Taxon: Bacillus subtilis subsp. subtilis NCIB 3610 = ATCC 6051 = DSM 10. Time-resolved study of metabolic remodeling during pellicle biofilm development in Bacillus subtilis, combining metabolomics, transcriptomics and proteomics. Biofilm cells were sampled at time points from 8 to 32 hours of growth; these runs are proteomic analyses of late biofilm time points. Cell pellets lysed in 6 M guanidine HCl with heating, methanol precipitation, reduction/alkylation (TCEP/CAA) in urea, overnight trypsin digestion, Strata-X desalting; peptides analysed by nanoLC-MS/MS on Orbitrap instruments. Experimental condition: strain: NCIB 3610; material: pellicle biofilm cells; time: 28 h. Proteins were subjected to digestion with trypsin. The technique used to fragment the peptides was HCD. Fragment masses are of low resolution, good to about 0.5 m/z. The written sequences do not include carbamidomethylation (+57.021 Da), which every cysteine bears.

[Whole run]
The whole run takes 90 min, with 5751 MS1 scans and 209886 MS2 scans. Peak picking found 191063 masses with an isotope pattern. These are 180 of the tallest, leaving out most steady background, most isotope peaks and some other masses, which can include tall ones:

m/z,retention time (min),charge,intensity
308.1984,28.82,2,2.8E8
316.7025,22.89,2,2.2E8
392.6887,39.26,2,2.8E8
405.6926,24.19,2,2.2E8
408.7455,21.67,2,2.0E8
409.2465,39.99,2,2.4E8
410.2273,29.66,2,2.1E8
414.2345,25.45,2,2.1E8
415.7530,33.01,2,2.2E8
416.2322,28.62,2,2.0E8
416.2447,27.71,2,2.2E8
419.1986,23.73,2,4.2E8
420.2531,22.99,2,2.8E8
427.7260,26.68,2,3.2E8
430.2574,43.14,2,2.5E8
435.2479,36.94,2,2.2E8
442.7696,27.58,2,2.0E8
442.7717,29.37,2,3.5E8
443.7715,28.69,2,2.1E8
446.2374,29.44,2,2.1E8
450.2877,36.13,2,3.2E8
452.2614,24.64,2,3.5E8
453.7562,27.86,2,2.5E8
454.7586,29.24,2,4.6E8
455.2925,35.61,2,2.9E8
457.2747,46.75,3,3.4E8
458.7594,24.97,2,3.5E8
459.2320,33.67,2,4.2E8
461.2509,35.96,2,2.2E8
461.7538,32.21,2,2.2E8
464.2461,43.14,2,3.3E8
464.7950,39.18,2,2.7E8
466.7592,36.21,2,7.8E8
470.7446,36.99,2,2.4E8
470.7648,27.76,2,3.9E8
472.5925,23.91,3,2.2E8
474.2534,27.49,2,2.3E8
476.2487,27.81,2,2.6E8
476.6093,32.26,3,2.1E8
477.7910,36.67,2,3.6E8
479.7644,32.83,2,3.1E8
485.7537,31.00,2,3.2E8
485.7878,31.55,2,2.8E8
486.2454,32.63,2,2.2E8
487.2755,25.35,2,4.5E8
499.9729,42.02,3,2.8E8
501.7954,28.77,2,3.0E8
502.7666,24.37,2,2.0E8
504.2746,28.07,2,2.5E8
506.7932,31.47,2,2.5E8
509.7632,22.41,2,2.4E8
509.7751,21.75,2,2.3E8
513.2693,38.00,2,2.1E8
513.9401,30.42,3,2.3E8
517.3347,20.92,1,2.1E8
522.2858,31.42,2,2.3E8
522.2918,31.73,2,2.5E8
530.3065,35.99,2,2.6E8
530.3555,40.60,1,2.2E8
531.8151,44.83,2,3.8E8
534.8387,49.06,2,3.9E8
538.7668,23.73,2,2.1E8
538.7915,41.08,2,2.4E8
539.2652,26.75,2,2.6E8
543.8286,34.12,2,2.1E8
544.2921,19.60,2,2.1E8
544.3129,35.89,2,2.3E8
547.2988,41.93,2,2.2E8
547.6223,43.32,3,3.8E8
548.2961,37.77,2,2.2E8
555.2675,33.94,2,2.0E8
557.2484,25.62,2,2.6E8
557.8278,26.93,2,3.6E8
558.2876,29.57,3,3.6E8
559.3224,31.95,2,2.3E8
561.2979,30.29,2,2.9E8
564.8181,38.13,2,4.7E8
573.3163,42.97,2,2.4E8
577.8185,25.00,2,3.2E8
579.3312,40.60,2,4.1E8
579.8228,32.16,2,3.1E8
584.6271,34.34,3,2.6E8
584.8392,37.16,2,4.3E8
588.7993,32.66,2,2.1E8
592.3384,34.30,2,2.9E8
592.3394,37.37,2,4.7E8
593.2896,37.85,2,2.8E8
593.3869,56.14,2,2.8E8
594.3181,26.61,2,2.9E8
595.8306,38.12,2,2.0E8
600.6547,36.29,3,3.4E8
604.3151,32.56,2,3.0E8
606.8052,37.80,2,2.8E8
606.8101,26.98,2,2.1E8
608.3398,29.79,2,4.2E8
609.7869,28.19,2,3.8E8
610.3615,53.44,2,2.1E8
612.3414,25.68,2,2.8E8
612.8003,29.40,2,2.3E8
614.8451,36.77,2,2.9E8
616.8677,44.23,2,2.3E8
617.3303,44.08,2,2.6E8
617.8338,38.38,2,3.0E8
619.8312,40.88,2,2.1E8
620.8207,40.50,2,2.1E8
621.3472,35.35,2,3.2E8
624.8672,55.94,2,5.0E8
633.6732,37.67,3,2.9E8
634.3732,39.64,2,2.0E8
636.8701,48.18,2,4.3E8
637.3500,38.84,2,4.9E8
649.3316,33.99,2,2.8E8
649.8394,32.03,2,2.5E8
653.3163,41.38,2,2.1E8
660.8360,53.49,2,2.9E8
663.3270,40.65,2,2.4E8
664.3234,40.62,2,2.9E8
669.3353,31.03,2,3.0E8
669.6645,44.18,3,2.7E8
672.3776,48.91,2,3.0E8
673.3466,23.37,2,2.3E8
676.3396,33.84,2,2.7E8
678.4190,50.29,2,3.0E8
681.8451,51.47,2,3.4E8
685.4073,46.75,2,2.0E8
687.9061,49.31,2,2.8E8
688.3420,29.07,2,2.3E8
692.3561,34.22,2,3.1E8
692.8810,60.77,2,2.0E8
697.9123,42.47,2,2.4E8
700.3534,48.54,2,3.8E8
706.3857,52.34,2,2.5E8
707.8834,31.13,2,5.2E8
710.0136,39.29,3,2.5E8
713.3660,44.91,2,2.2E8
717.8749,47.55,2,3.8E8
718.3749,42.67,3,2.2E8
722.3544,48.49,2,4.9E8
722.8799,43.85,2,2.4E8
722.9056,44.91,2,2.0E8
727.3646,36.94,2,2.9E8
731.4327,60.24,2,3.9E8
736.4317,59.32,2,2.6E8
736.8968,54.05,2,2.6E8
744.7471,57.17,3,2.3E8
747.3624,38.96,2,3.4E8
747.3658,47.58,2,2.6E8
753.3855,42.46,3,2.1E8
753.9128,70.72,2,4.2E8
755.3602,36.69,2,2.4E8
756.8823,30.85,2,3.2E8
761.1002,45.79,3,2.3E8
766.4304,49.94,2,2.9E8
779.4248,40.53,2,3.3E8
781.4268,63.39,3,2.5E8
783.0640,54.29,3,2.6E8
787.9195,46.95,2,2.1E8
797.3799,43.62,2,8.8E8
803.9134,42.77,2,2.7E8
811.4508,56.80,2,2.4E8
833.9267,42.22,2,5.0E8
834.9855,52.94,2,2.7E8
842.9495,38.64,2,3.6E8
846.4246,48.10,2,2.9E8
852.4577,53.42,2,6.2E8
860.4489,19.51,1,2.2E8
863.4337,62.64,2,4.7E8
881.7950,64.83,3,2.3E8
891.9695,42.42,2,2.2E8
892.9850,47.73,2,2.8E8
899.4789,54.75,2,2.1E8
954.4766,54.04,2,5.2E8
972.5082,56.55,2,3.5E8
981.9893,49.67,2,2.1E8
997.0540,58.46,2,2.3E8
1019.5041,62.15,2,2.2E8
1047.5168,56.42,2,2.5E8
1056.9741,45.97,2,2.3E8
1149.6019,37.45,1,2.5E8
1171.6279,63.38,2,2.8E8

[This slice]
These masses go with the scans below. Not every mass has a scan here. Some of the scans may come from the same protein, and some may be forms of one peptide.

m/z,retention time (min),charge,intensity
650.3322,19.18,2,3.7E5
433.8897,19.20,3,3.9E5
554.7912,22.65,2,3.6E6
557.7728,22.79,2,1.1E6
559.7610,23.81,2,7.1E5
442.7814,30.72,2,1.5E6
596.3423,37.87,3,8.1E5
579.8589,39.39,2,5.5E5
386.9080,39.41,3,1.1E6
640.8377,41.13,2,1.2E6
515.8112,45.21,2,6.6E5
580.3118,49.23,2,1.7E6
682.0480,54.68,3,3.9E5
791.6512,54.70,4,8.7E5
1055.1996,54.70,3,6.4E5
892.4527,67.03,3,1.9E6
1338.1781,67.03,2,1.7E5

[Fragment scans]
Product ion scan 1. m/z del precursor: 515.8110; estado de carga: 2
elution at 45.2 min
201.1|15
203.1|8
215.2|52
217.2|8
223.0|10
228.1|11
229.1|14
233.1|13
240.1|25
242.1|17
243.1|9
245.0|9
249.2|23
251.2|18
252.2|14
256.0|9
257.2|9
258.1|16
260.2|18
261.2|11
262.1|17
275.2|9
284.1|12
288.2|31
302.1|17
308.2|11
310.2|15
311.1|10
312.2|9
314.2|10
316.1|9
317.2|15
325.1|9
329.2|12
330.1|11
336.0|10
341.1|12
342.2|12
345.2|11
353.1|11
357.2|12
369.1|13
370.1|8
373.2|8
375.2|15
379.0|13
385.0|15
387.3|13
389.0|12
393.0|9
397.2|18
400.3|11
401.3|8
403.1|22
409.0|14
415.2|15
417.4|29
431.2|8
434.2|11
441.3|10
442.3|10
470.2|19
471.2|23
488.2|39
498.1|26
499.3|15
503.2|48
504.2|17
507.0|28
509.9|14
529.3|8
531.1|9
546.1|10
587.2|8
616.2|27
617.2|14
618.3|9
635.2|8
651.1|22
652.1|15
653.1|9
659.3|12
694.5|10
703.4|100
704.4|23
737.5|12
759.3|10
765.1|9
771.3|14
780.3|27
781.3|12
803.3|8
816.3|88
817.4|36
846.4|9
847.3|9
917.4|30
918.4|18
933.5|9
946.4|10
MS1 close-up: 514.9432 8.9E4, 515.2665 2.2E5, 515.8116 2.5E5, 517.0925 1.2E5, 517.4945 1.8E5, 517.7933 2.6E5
Identified fragments: y2 262.1; y3 375.2; y5 503.2; y6 616.2; y7 703.4; y8 816.3; y9 917.4; b2 215.2; b4 415.2; b3-H2O 310.2; b4-H2O 397.2; prec-H2O++ 507.0; y5 isotope 504.2; y6 isotope 617.2; y7 isotope 704.4; y8 isotope 817.4; y9 isotope 918.4
Candidate peptides:
- LTISLGALDK	0.99

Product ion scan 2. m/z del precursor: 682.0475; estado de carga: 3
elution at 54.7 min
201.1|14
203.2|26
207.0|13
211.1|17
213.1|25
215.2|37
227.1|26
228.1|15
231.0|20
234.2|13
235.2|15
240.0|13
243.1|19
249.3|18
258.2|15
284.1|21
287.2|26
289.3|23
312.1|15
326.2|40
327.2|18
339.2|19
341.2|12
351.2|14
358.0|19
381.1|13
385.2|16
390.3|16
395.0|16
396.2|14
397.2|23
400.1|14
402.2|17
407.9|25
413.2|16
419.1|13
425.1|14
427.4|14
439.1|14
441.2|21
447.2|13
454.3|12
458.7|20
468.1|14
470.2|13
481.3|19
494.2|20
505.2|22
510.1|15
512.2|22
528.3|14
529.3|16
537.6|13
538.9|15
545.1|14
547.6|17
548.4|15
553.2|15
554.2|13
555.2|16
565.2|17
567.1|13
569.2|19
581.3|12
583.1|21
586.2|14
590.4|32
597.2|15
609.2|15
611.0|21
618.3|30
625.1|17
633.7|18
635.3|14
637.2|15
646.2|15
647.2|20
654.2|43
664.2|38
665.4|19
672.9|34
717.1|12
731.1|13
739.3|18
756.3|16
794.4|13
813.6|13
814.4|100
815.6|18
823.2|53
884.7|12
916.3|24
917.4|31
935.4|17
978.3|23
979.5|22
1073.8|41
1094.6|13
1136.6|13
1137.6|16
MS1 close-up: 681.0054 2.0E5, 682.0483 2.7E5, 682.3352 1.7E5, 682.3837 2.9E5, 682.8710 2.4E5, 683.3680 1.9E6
Identified fragments: y3 390.3; y4 505.2; y5 618.3; y7 814.4; y14++ 823.2; b2 215.2; b4 400.1; b12++ 664.2; b17++ 935.4; y7 isotope 815.6
Candidate peptides:
- ITGQPIFTICVPVLDSKR	0.99

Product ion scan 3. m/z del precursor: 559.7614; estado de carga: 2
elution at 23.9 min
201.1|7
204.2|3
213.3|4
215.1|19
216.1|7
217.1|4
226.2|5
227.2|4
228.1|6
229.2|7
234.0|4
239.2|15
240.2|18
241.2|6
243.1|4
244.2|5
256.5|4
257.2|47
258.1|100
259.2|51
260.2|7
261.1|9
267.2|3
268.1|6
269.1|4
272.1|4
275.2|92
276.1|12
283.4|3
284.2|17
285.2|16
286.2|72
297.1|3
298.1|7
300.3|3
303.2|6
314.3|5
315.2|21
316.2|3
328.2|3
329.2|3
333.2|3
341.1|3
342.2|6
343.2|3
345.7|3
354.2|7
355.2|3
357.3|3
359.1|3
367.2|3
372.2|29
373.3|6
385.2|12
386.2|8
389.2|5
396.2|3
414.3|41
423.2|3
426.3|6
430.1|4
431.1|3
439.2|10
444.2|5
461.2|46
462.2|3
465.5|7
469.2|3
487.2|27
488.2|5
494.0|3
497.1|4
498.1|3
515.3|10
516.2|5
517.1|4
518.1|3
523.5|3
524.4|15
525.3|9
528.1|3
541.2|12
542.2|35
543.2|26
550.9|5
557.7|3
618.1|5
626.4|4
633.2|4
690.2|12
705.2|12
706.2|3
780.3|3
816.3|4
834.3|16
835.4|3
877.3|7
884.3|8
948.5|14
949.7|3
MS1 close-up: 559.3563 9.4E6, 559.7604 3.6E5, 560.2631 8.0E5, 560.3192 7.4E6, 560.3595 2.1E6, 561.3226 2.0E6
Identified fragments: y2 204.2; y3 261.1; y5 487.2; y7 705.2; y8 834.3; b3 285.2; b4 414.3; y3-H2O 243.1; y4-H2O 372.2; y5-H2O 469.2; y8-H2O 816.3; b3-H2O 267.2; b3-NH3 268.1; b4-H2O 396.2; a3 257.2; y4-H2O isotope 373.3; y5 isotope 488.2; y7 isotope 706.2; y8 isotope 835.4
Candidate peptides:
- NGLESMPEGGK	0.98

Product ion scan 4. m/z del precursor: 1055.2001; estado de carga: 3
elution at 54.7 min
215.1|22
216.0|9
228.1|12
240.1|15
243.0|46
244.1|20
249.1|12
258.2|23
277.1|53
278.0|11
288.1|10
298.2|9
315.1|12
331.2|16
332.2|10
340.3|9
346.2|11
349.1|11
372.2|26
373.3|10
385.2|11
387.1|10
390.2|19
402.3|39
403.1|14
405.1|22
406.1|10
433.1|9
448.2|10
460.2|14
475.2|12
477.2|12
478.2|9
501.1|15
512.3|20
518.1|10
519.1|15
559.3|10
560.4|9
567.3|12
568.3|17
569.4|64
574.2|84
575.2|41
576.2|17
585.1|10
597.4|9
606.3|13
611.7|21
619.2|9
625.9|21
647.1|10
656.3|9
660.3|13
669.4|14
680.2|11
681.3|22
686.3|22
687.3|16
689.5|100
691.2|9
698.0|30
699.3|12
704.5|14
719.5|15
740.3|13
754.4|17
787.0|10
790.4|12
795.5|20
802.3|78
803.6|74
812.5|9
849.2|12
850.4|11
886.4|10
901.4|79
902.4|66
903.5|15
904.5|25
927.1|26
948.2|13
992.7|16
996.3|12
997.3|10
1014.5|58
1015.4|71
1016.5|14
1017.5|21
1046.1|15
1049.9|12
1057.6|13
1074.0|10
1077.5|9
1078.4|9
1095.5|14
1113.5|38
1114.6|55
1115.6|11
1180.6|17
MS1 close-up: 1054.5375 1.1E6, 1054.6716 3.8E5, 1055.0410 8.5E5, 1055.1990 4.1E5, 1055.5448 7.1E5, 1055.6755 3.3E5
Identified fragments: y5 475.2; y6 606.3; y7 719.5; y8 790.4; y9 904.5; y10 1017.5; y11 1180.6; y19++ 1014.5; b9 886.4; b11++ 569.4; b12++ 625.9; b13++ 669.4; b14++ 698.0; b18++ 927.1; b19++ 992.7; b20++ 1074.0
Candidate peptides:
- KGSGLNVETHNISGITDEMYLNALMTAGVK	0.99

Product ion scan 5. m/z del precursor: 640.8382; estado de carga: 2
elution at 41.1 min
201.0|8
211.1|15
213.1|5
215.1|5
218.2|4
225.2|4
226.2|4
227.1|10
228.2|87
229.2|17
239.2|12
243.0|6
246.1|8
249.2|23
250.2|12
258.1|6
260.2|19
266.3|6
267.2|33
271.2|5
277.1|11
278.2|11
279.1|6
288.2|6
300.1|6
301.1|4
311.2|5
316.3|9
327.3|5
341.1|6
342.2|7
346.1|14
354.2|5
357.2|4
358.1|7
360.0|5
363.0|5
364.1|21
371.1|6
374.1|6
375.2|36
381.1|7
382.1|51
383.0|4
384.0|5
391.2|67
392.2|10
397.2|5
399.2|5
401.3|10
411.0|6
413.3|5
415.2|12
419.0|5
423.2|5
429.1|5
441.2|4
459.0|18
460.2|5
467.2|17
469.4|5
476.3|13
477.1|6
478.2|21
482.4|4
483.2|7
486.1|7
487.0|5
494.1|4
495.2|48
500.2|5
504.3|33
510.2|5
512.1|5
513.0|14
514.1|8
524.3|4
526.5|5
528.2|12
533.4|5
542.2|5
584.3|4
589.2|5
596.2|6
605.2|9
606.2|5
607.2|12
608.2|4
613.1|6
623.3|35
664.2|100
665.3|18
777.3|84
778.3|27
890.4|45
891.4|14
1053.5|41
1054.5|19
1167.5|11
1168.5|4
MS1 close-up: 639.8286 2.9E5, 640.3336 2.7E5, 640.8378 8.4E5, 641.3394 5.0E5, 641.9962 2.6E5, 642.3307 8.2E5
Identified fragments: y2 246.1; y4 478.2; y5 607.2; y6 664.2; y7 777.3; y8 890.4; y9 1053.5; y10 1167.5; b3 391.2; b4 504.3; y5-H2O 589.2; b2-NH3 211.1; b3-NH3 374.1; a4 476.3; b2 or y2-H2O 228.2; b3 isotope 392.2; y5 isotope 608.2; y6 isotope 665.3; y7 isotope 778.3; y8 isotope 891.4; y9 isotope 1054.5; y10 isotope 1168.5
Candidate peptides:
- INYLIGETMAR	0.99

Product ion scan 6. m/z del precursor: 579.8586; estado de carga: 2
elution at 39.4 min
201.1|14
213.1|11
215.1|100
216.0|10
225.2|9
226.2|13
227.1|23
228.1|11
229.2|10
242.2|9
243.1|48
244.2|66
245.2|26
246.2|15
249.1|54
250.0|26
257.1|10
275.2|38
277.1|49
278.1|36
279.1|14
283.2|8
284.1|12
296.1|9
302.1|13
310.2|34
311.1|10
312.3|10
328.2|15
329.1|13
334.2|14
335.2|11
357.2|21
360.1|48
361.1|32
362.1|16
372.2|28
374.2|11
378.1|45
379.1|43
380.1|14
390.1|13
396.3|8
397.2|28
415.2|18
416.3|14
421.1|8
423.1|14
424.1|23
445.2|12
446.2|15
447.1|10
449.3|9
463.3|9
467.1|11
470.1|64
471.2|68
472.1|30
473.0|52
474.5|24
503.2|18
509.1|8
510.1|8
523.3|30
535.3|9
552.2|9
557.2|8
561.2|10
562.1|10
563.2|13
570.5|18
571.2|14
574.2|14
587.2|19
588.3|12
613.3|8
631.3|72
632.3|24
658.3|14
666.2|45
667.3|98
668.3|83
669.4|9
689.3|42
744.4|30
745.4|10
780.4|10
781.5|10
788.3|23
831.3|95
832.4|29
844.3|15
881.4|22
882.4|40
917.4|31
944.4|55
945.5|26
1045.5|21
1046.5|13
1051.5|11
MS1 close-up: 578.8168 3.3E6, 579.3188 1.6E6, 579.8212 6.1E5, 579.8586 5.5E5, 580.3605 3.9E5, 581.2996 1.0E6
Relative to scan 1, this peptide measures about 128.10 Da heavier. Shared peaks include that scan's b2 and b4. Moved by the same mass: scan 1's y2 to 390.1 (y3 here), y3 to 503.2 (y4 here), y5 to 631.3 (y6 here), y6 to 744.4 (y7 here), y7 to 831.3 (y8 here).
Identified fragments: y2 275.2; y3 390.1; y4 503.2; y5 574.2; y6 631.3; y7 744.4; y8 831.3; y9 944.4; y9++ 473.0; y10 1045.5; b2 215.1; b3 328.2; b4 415.2; y2-H2O 257.1; y6-H2O 613.3; b4-H2O 397.2; y6 isotope 632.3; y7 isotope 745.4; y8 isotope 832.4; y9 isotope 945.5; y10 isotope 1046.5
Candidate peptides:
- LTISLGALDKK	0.99

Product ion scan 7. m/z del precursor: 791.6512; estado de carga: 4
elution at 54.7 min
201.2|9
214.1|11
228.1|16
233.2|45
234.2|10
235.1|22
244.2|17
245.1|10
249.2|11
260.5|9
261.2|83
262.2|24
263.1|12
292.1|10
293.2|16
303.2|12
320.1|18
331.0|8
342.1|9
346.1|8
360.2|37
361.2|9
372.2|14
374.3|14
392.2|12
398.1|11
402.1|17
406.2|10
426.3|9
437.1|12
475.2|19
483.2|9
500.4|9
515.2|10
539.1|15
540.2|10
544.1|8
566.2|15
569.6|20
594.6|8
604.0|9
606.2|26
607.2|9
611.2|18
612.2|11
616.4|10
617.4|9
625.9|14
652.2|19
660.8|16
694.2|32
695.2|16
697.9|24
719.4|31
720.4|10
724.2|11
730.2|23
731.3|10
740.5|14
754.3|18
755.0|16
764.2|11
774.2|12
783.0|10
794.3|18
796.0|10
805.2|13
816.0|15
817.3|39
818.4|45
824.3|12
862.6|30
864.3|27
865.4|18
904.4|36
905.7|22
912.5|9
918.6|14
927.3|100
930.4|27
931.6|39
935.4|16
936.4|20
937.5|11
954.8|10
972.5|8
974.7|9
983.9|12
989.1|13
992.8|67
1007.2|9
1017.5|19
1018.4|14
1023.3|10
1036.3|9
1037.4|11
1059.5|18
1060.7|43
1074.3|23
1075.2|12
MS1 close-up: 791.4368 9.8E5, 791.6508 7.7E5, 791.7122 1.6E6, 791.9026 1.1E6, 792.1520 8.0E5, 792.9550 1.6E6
The same neutral mass as scan 4, at another charge and at about the same time. Recurring here: scan 4's b14++, b18++, b19++, y5, y6, y7, y9 and y10.
Identified fragments: y3 303.2; y4 374.3; y5 475.2; y6 606.2; y7 719.4; y7++ 360.2; y9 904.4; y10 1017.5; b12++ 625.9; b14++ 697.9; b17++ 862.6; b18++ 927.3; b19++ 992.8; y6 isotope 607.2; y7 isotope 720.4; y10 isotope 1018.4
Candidate peptides:
- KGSGLNVETHNISGITDEMYLNALMTAGVK	0.99

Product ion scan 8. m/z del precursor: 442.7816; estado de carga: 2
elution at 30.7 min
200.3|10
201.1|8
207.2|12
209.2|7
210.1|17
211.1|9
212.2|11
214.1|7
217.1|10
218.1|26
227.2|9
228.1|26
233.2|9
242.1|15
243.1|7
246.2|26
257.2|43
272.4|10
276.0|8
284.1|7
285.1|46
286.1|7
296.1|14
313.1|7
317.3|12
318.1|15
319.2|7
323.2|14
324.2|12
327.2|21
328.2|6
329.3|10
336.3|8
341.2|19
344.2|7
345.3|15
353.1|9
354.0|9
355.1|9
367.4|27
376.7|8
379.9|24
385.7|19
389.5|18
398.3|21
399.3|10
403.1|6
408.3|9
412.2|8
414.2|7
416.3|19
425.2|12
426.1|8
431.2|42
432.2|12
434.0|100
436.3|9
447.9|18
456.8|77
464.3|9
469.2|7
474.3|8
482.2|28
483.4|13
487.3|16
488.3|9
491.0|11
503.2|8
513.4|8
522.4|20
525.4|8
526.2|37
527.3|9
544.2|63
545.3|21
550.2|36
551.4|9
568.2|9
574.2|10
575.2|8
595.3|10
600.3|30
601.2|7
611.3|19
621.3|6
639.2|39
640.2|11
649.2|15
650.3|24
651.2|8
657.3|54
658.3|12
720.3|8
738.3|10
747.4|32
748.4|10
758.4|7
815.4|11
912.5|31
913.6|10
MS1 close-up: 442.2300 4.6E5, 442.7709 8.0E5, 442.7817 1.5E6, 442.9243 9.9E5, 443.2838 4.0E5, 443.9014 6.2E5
Identified fragments: y2 218.1; y3 317.3; y4 431.2; y5 544.2; y6 657.3; y6++ 329.3; b2 228.1; b3 341.2; b5 568.2; b7 738.3; y4-NH3 414.2; b2-H2O 210.1; b3-H2O 323.2; b4-H2O 436.3; b5-H2O 550.2; b7-H2O 720.3; a3 313.1; prec-H2O++ 434.0; y4 isotope 432.2; y5 isotope 545.3; b5-H2O isotope 551.4; y6 isotope 658.3
Candidate peptides:
- QVILNVAK	0.99

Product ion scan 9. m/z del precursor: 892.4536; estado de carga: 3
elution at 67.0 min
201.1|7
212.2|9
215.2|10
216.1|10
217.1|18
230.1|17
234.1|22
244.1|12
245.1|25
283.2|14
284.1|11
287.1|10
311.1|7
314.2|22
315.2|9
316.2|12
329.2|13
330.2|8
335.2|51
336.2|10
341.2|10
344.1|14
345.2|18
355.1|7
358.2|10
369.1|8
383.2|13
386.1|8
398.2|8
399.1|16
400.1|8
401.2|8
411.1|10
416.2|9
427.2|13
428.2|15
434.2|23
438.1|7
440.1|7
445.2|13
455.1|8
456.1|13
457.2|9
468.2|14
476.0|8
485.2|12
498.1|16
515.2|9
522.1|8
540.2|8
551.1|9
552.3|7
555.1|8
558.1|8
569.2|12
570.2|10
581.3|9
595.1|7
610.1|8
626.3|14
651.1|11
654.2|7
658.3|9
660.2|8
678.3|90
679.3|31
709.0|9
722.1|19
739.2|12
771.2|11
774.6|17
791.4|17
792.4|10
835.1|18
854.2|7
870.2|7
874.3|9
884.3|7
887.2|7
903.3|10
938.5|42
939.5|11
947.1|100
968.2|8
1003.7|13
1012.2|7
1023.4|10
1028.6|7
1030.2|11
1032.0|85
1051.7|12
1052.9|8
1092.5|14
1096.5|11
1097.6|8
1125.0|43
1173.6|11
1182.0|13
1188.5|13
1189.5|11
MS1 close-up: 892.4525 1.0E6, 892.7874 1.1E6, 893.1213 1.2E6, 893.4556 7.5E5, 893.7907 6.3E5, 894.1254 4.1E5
Identified fragments: y2 234.1; y3 335.2; y4 434.2; y5 581.3; y6 678.3; y7 791.4; y8 938.5; y10 1188.5; y12++ 709.0; y13++ 774.6; y19++ 1096.5; y20++ 1125.0; y21++ 1182.0; b3 314.2; b4 428.2; b5 485.2; y2-NH3 217.1; y4-H2O 416.2; b4-NH3 411.1; b5-NH3 468.2; b7-NH3 654.2; y6 isotope 679.3; y7 isotope 792.4; y8 isotope 939.5; y10 isotope 1189.5
Candidate peptides:
- VVDNGEGISQEMLDHIFLPFVTSK	0.99

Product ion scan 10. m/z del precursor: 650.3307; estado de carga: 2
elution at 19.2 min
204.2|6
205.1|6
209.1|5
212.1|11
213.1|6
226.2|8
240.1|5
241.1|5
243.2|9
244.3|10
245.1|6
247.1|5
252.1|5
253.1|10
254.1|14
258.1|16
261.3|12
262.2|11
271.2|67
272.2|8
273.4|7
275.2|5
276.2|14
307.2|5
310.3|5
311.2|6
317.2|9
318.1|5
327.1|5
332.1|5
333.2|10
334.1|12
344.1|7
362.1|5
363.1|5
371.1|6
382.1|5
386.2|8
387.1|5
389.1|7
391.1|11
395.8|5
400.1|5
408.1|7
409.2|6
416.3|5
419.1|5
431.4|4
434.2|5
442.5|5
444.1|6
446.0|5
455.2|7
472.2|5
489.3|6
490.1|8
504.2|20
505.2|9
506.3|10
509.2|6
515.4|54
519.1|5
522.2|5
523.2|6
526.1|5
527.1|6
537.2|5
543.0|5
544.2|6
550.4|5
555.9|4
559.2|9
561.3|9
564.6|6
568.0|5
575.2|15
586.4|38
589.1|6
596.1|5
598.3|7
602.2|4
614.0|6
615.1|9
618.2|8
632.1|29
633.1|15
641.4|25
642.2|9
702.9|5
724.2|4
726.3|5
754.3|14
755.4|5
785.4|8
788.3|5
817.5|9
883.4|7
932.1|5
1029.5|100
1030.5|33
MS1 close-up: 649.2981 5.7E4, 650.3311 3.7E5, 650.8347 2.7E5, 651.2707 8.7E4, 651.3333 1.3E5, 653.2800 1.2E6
Identified fragments: y2 276.2; y4 504.2; y5 575.2; y7 817.5; y9 1029.5; y9++ 515.4; b3 271.2; y2-H2O 258.1; b3-H2O 253.1; b3-NH3 254.1; a3 243.2; a5 455.2; prec-H2O++ 641.4; y4 isotope 505.2; y9 isotope 1030.5
Candidate peptides:
- NGVPDNKADIEK	0.99

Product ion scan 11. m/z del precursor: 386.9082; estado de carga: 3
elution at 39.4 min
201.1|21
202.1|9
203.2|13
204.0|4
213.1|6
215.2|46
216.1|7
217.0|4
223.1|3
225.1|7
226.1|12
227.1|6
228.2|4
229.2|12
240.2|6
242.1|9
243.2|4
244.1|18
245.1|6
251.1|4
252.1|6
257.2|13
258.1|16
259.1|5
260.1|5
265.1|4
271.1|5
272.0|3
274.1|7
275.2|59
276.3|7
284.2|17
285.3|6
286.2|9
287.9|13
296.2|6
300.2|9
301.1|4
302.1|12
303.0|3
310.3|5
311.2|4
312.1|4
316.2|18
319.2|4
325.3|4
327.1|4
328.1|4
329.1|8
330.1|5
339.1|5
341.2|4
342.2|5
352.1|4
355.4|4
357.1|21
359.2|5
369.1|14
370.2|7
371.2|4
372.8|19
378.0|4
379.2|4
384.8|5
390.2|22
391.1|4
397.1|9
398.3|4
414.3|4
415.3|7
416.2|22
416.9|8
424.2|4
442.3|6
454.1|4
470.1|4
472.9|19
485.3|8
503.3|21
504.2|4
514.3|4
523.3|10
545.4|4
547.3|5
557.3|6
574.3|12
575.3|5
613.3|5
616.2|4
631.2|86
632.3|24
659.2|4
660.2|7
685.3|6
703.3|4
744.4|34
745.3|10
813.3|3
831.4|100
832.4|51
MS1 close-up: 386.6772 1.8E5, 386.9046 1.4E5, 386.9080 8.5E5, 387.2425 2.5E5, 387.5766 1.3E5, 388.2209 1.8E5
The same neutral mass as scan 6, in a different charge state and at about the same time. Shared peaks include scan 6's y2, y3, y4, y5, y6, y7, y8 and y9++.
Identified fragments: y2 275.2; y3 390.2; y4 503.3; y5 574.3; y5++ 287.9; y6 631.2; y6++ 316.2; y7 744.4; y7++ 372.8; y8 831.4; y8++ 416.2; y9++ 472.9; y10++ 523.3; b2 215.2; y2-H2O 257.2; y2-NH3 258.1; y4-H2O 485.3; b4-H2O 397.1; b6-H2O++ 284.2; a3 300.2; y3 isotope 391.1; y4 isotope 504.2; y5 isotope 575.3; y6 isotope 632.3; y7 isotope 745.3; y8 isotope 832.4
Candidate peptides:
- LTISLGALDKK	0.99

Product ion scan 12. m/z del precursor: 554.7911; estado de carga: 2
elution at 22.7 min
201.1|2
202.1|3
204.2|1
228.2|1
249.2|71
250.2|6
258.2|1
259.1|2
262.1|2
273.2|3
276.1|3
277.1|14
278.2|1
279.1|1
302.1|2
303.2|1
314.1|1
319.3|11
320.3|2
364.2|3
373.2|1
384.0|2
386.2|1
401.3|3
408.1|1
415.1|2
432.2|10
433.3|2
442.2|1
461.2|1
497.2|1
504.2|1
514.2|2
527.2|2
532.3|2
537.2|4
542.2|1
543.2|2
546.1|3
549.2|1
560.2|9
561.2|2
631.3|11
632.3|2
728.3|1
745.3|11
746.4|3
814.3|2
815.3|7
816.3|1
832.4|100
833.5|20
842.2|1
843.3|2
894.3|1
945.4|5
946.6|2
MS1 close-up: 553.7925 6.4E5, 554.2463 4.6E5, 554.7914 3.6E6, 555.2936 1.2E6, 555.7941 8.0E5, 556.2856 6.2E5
Identified fragments: y3 319.3; y4 432.2; y5 560.2; y6 631.3; y7 745.3; y8 832.4; y9 945.4; b2 277.1; b3 364.2; y5-NH3 543.2; y8-NH3 815.3; a2 249.2; y4 isotope 433.3; y5 isotope 561.2; y6 isotope 632.3; y7 isotope 746.4; y8-NH3 isotope 816.3; y8 isotope 833.5
Candidate peptides:
- YISNAQIGSR	0.99

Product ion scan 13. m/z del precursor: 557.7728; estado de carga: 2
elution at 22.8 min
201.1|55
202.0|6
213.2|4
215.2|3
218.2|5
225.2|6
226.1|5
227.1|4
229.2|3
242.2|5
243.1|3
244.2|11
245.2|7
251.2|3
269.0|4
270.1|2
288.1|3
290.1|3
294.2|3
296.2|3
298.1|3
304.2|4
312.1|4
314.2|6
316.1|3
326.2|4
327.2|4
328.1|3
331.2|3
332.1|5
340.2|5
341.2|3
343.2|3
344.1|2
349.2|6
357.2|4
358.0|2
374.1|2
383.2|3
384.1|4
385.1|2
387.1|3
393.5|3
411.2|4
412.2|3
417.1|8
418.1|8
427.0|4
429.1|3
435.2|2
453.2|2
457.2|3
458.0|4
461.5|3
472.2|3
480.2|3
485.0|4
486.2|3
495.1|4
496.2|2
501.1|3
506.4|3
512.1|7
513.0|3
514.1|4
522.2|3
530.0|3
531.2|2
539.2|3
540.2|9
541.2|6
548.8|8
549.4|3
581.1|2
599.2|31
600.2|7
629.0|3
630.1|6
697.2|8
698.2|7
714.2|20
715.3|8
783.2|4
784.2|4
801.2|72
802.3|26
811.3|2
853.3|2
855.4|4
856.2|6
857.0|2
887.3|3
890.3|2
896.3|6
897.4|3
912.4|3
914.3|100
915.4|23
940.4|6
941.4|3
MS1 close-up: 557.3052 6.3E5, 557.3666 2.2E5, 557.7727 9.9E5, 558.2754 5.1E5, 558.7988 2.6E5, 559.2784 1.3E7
Identified fragments: y3 349.2; y4 512.1; y5 599.2; y6 714.2; y7 801.2; y8 914.3; b2 201.1; b3 314.2; b8 853.3; b9 940.4; y2-H2O 244.2; y3-NH3 332.1; y4-NH3 495.1; y6-NH3 697.2; y7-H2O 783.2; b4-H2O 383.2; y4 isotope 513.0; y5 isotope 600.2; y6 isotope 715.3; y7 isotope 802.3; y8 isotope 915.4; b9 isotope 941.4
Candidate peptides:
- TVISDSYSSR	0.99

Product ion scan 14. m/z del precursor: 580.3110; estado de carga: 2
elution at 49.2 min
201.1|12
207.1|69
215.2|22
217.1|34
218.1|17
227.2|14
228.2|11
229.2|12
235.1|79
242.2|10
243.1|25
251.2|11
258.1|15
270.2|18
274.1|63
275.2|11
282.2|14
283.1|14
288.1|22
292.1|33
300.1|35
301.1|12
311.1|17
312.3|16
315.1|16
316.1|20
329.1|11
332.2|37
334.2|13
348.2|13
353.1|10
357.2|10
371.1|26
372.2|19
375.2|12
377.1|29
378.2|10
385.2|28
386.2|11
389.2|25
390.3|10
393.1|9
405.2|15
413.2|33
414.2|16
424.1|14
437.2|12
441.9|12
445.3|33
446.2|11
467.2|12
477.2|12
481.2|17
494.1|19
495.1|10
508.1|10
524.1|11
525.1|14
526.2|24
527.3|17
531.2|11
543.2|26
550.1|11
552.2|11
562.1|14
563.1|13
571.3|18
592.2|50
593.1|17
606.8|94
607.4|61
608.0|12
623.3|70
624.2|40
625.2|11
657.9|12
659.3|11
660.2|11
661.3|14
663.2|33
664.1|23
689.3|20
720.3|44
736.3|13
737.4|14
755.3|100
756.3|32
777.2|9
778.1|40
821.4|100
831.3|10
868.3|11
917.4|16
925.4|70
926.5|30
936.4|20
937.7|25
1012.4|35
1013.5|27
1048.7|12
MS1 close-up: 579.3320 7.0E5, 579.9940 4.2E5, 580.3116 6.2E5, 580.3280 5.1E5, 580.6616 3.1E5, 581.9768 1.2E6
Identified fragments: y2 218.1; y3 332.2; y4 445.3; y5 592.2; y6 755.3; y8 925.4; y9 1012.4; b2 235.1; b3 292.1; b4 405.2; y2-NH3 201.1; y3-NH3 315.1; b2-H2O 217.1; b3-H2O 274.1; a2 207.1; prec-H2O++ 571.3; y4 isotope 446.2; y5 isotope 593.1; y6 isotope 756.3; y8 isotope 926.5
Candidate peptides:
- FSGLYFLNAK	0.99

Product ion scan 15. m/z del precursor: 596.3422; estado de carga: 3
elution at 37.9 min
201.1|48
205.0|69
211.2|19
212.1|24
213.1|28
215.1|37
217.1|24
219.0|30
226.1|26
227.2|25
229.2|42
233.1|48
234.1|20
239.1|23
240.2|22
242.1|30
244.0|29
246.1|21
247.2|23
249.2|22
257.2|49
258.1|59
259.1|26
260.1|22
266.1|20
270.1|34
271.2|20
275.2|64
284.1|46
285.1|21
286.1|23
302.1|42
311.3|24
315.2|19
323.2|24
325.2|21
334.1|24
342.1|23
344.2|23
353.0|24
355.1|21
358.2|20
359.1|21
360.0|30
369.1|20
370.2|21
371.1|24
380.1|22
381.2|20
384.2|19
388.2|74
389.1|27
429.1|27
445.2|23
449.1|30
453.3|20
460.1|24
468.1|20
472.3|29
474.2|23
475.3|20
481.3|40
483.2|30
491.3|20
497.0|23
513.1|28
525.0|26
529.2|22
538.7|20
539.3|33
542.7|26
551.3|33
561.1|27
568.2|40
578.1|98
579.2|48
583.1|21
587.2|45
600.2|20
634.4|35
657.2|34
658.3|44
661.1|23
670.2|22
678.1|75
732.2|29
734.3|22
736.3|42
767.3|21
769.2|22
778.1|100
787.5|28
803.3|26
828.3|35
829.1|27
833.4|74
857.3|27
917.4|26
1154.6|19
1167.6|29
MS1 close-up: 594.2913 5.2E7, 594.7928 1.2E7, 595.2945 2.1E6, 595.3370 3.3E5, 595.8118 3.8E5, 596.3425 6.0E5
Identified fragments: y2 275.2; y3 388.2; y9++ 542.7; y10 1154.6; y10++ 578.1; y11++ 634.4; y12++ 678.1; y14++ 778.1; y15++ 828.3; b2 233.1; y2-H2O 257.2; a2 205.0; b3-H2O or y5++ 302.1; y3 isotope 389.1
Candidate peptides:
- MTSLSIAIDRPVDIKK	0.99

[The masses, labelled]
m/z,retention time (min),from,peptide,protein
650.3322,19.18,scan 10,NGVPDNKADIEK,ypuA
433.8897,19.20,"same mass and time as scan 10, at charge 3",NGVPDNKADIEK,ypuA
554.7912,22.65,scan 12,YISNAQIGSR,ypuA
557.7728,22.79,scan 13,TVISDSYSSR,kinD
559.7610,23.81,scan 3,NGLESMPEGGK,kinD
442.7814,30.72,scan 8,QVILNVAK,kinD
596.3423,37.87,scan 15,MTSLSIAIDRPVDIKK,kinD
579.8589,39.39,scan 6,LTISLGALDKK,kinD
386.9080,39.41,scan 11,LTISLGALDKK,kinD
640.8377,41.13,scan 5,INYLIGETMAR,kinD
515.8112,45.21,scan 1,LTISLGALDK,kinD
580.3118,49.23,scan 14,FSGLYFLNAK,kinD
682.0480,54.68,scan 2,ITGQPIFTICVPVLDSKR,kinD
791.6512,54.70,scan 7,KGSGLNVETHNISGITDEMYLNALMTAGVK,ypuA
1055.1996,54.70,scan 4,KGSGLNVETHNISGITDEMYLNALMTAGVK,ypuA
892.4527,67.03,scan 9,VVDNGEGISQEMLDHIFLPFVTSK,kinD
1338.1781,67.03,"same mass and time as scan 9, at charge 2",VVDNGEGISQEMLDHIFLPFVTSK,kinD

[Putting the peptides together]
- Scans 1, 2, 3, 5, 6, 8, 9, 11, 13, 14 and 15: 10 peptides of Sporulation kinase D (kinD, O31671). These scans cover residues 62-88, 103-112, 143-170, 406-435 and 440-463 of its 506 residues.
- Scans 4, 7, 10 and 12: 3 peptides of Uncharacterized protein YpuA (ypuA, P31847). These scans cover residues 74-83, 95-124 and 198-209 of its 290 residues.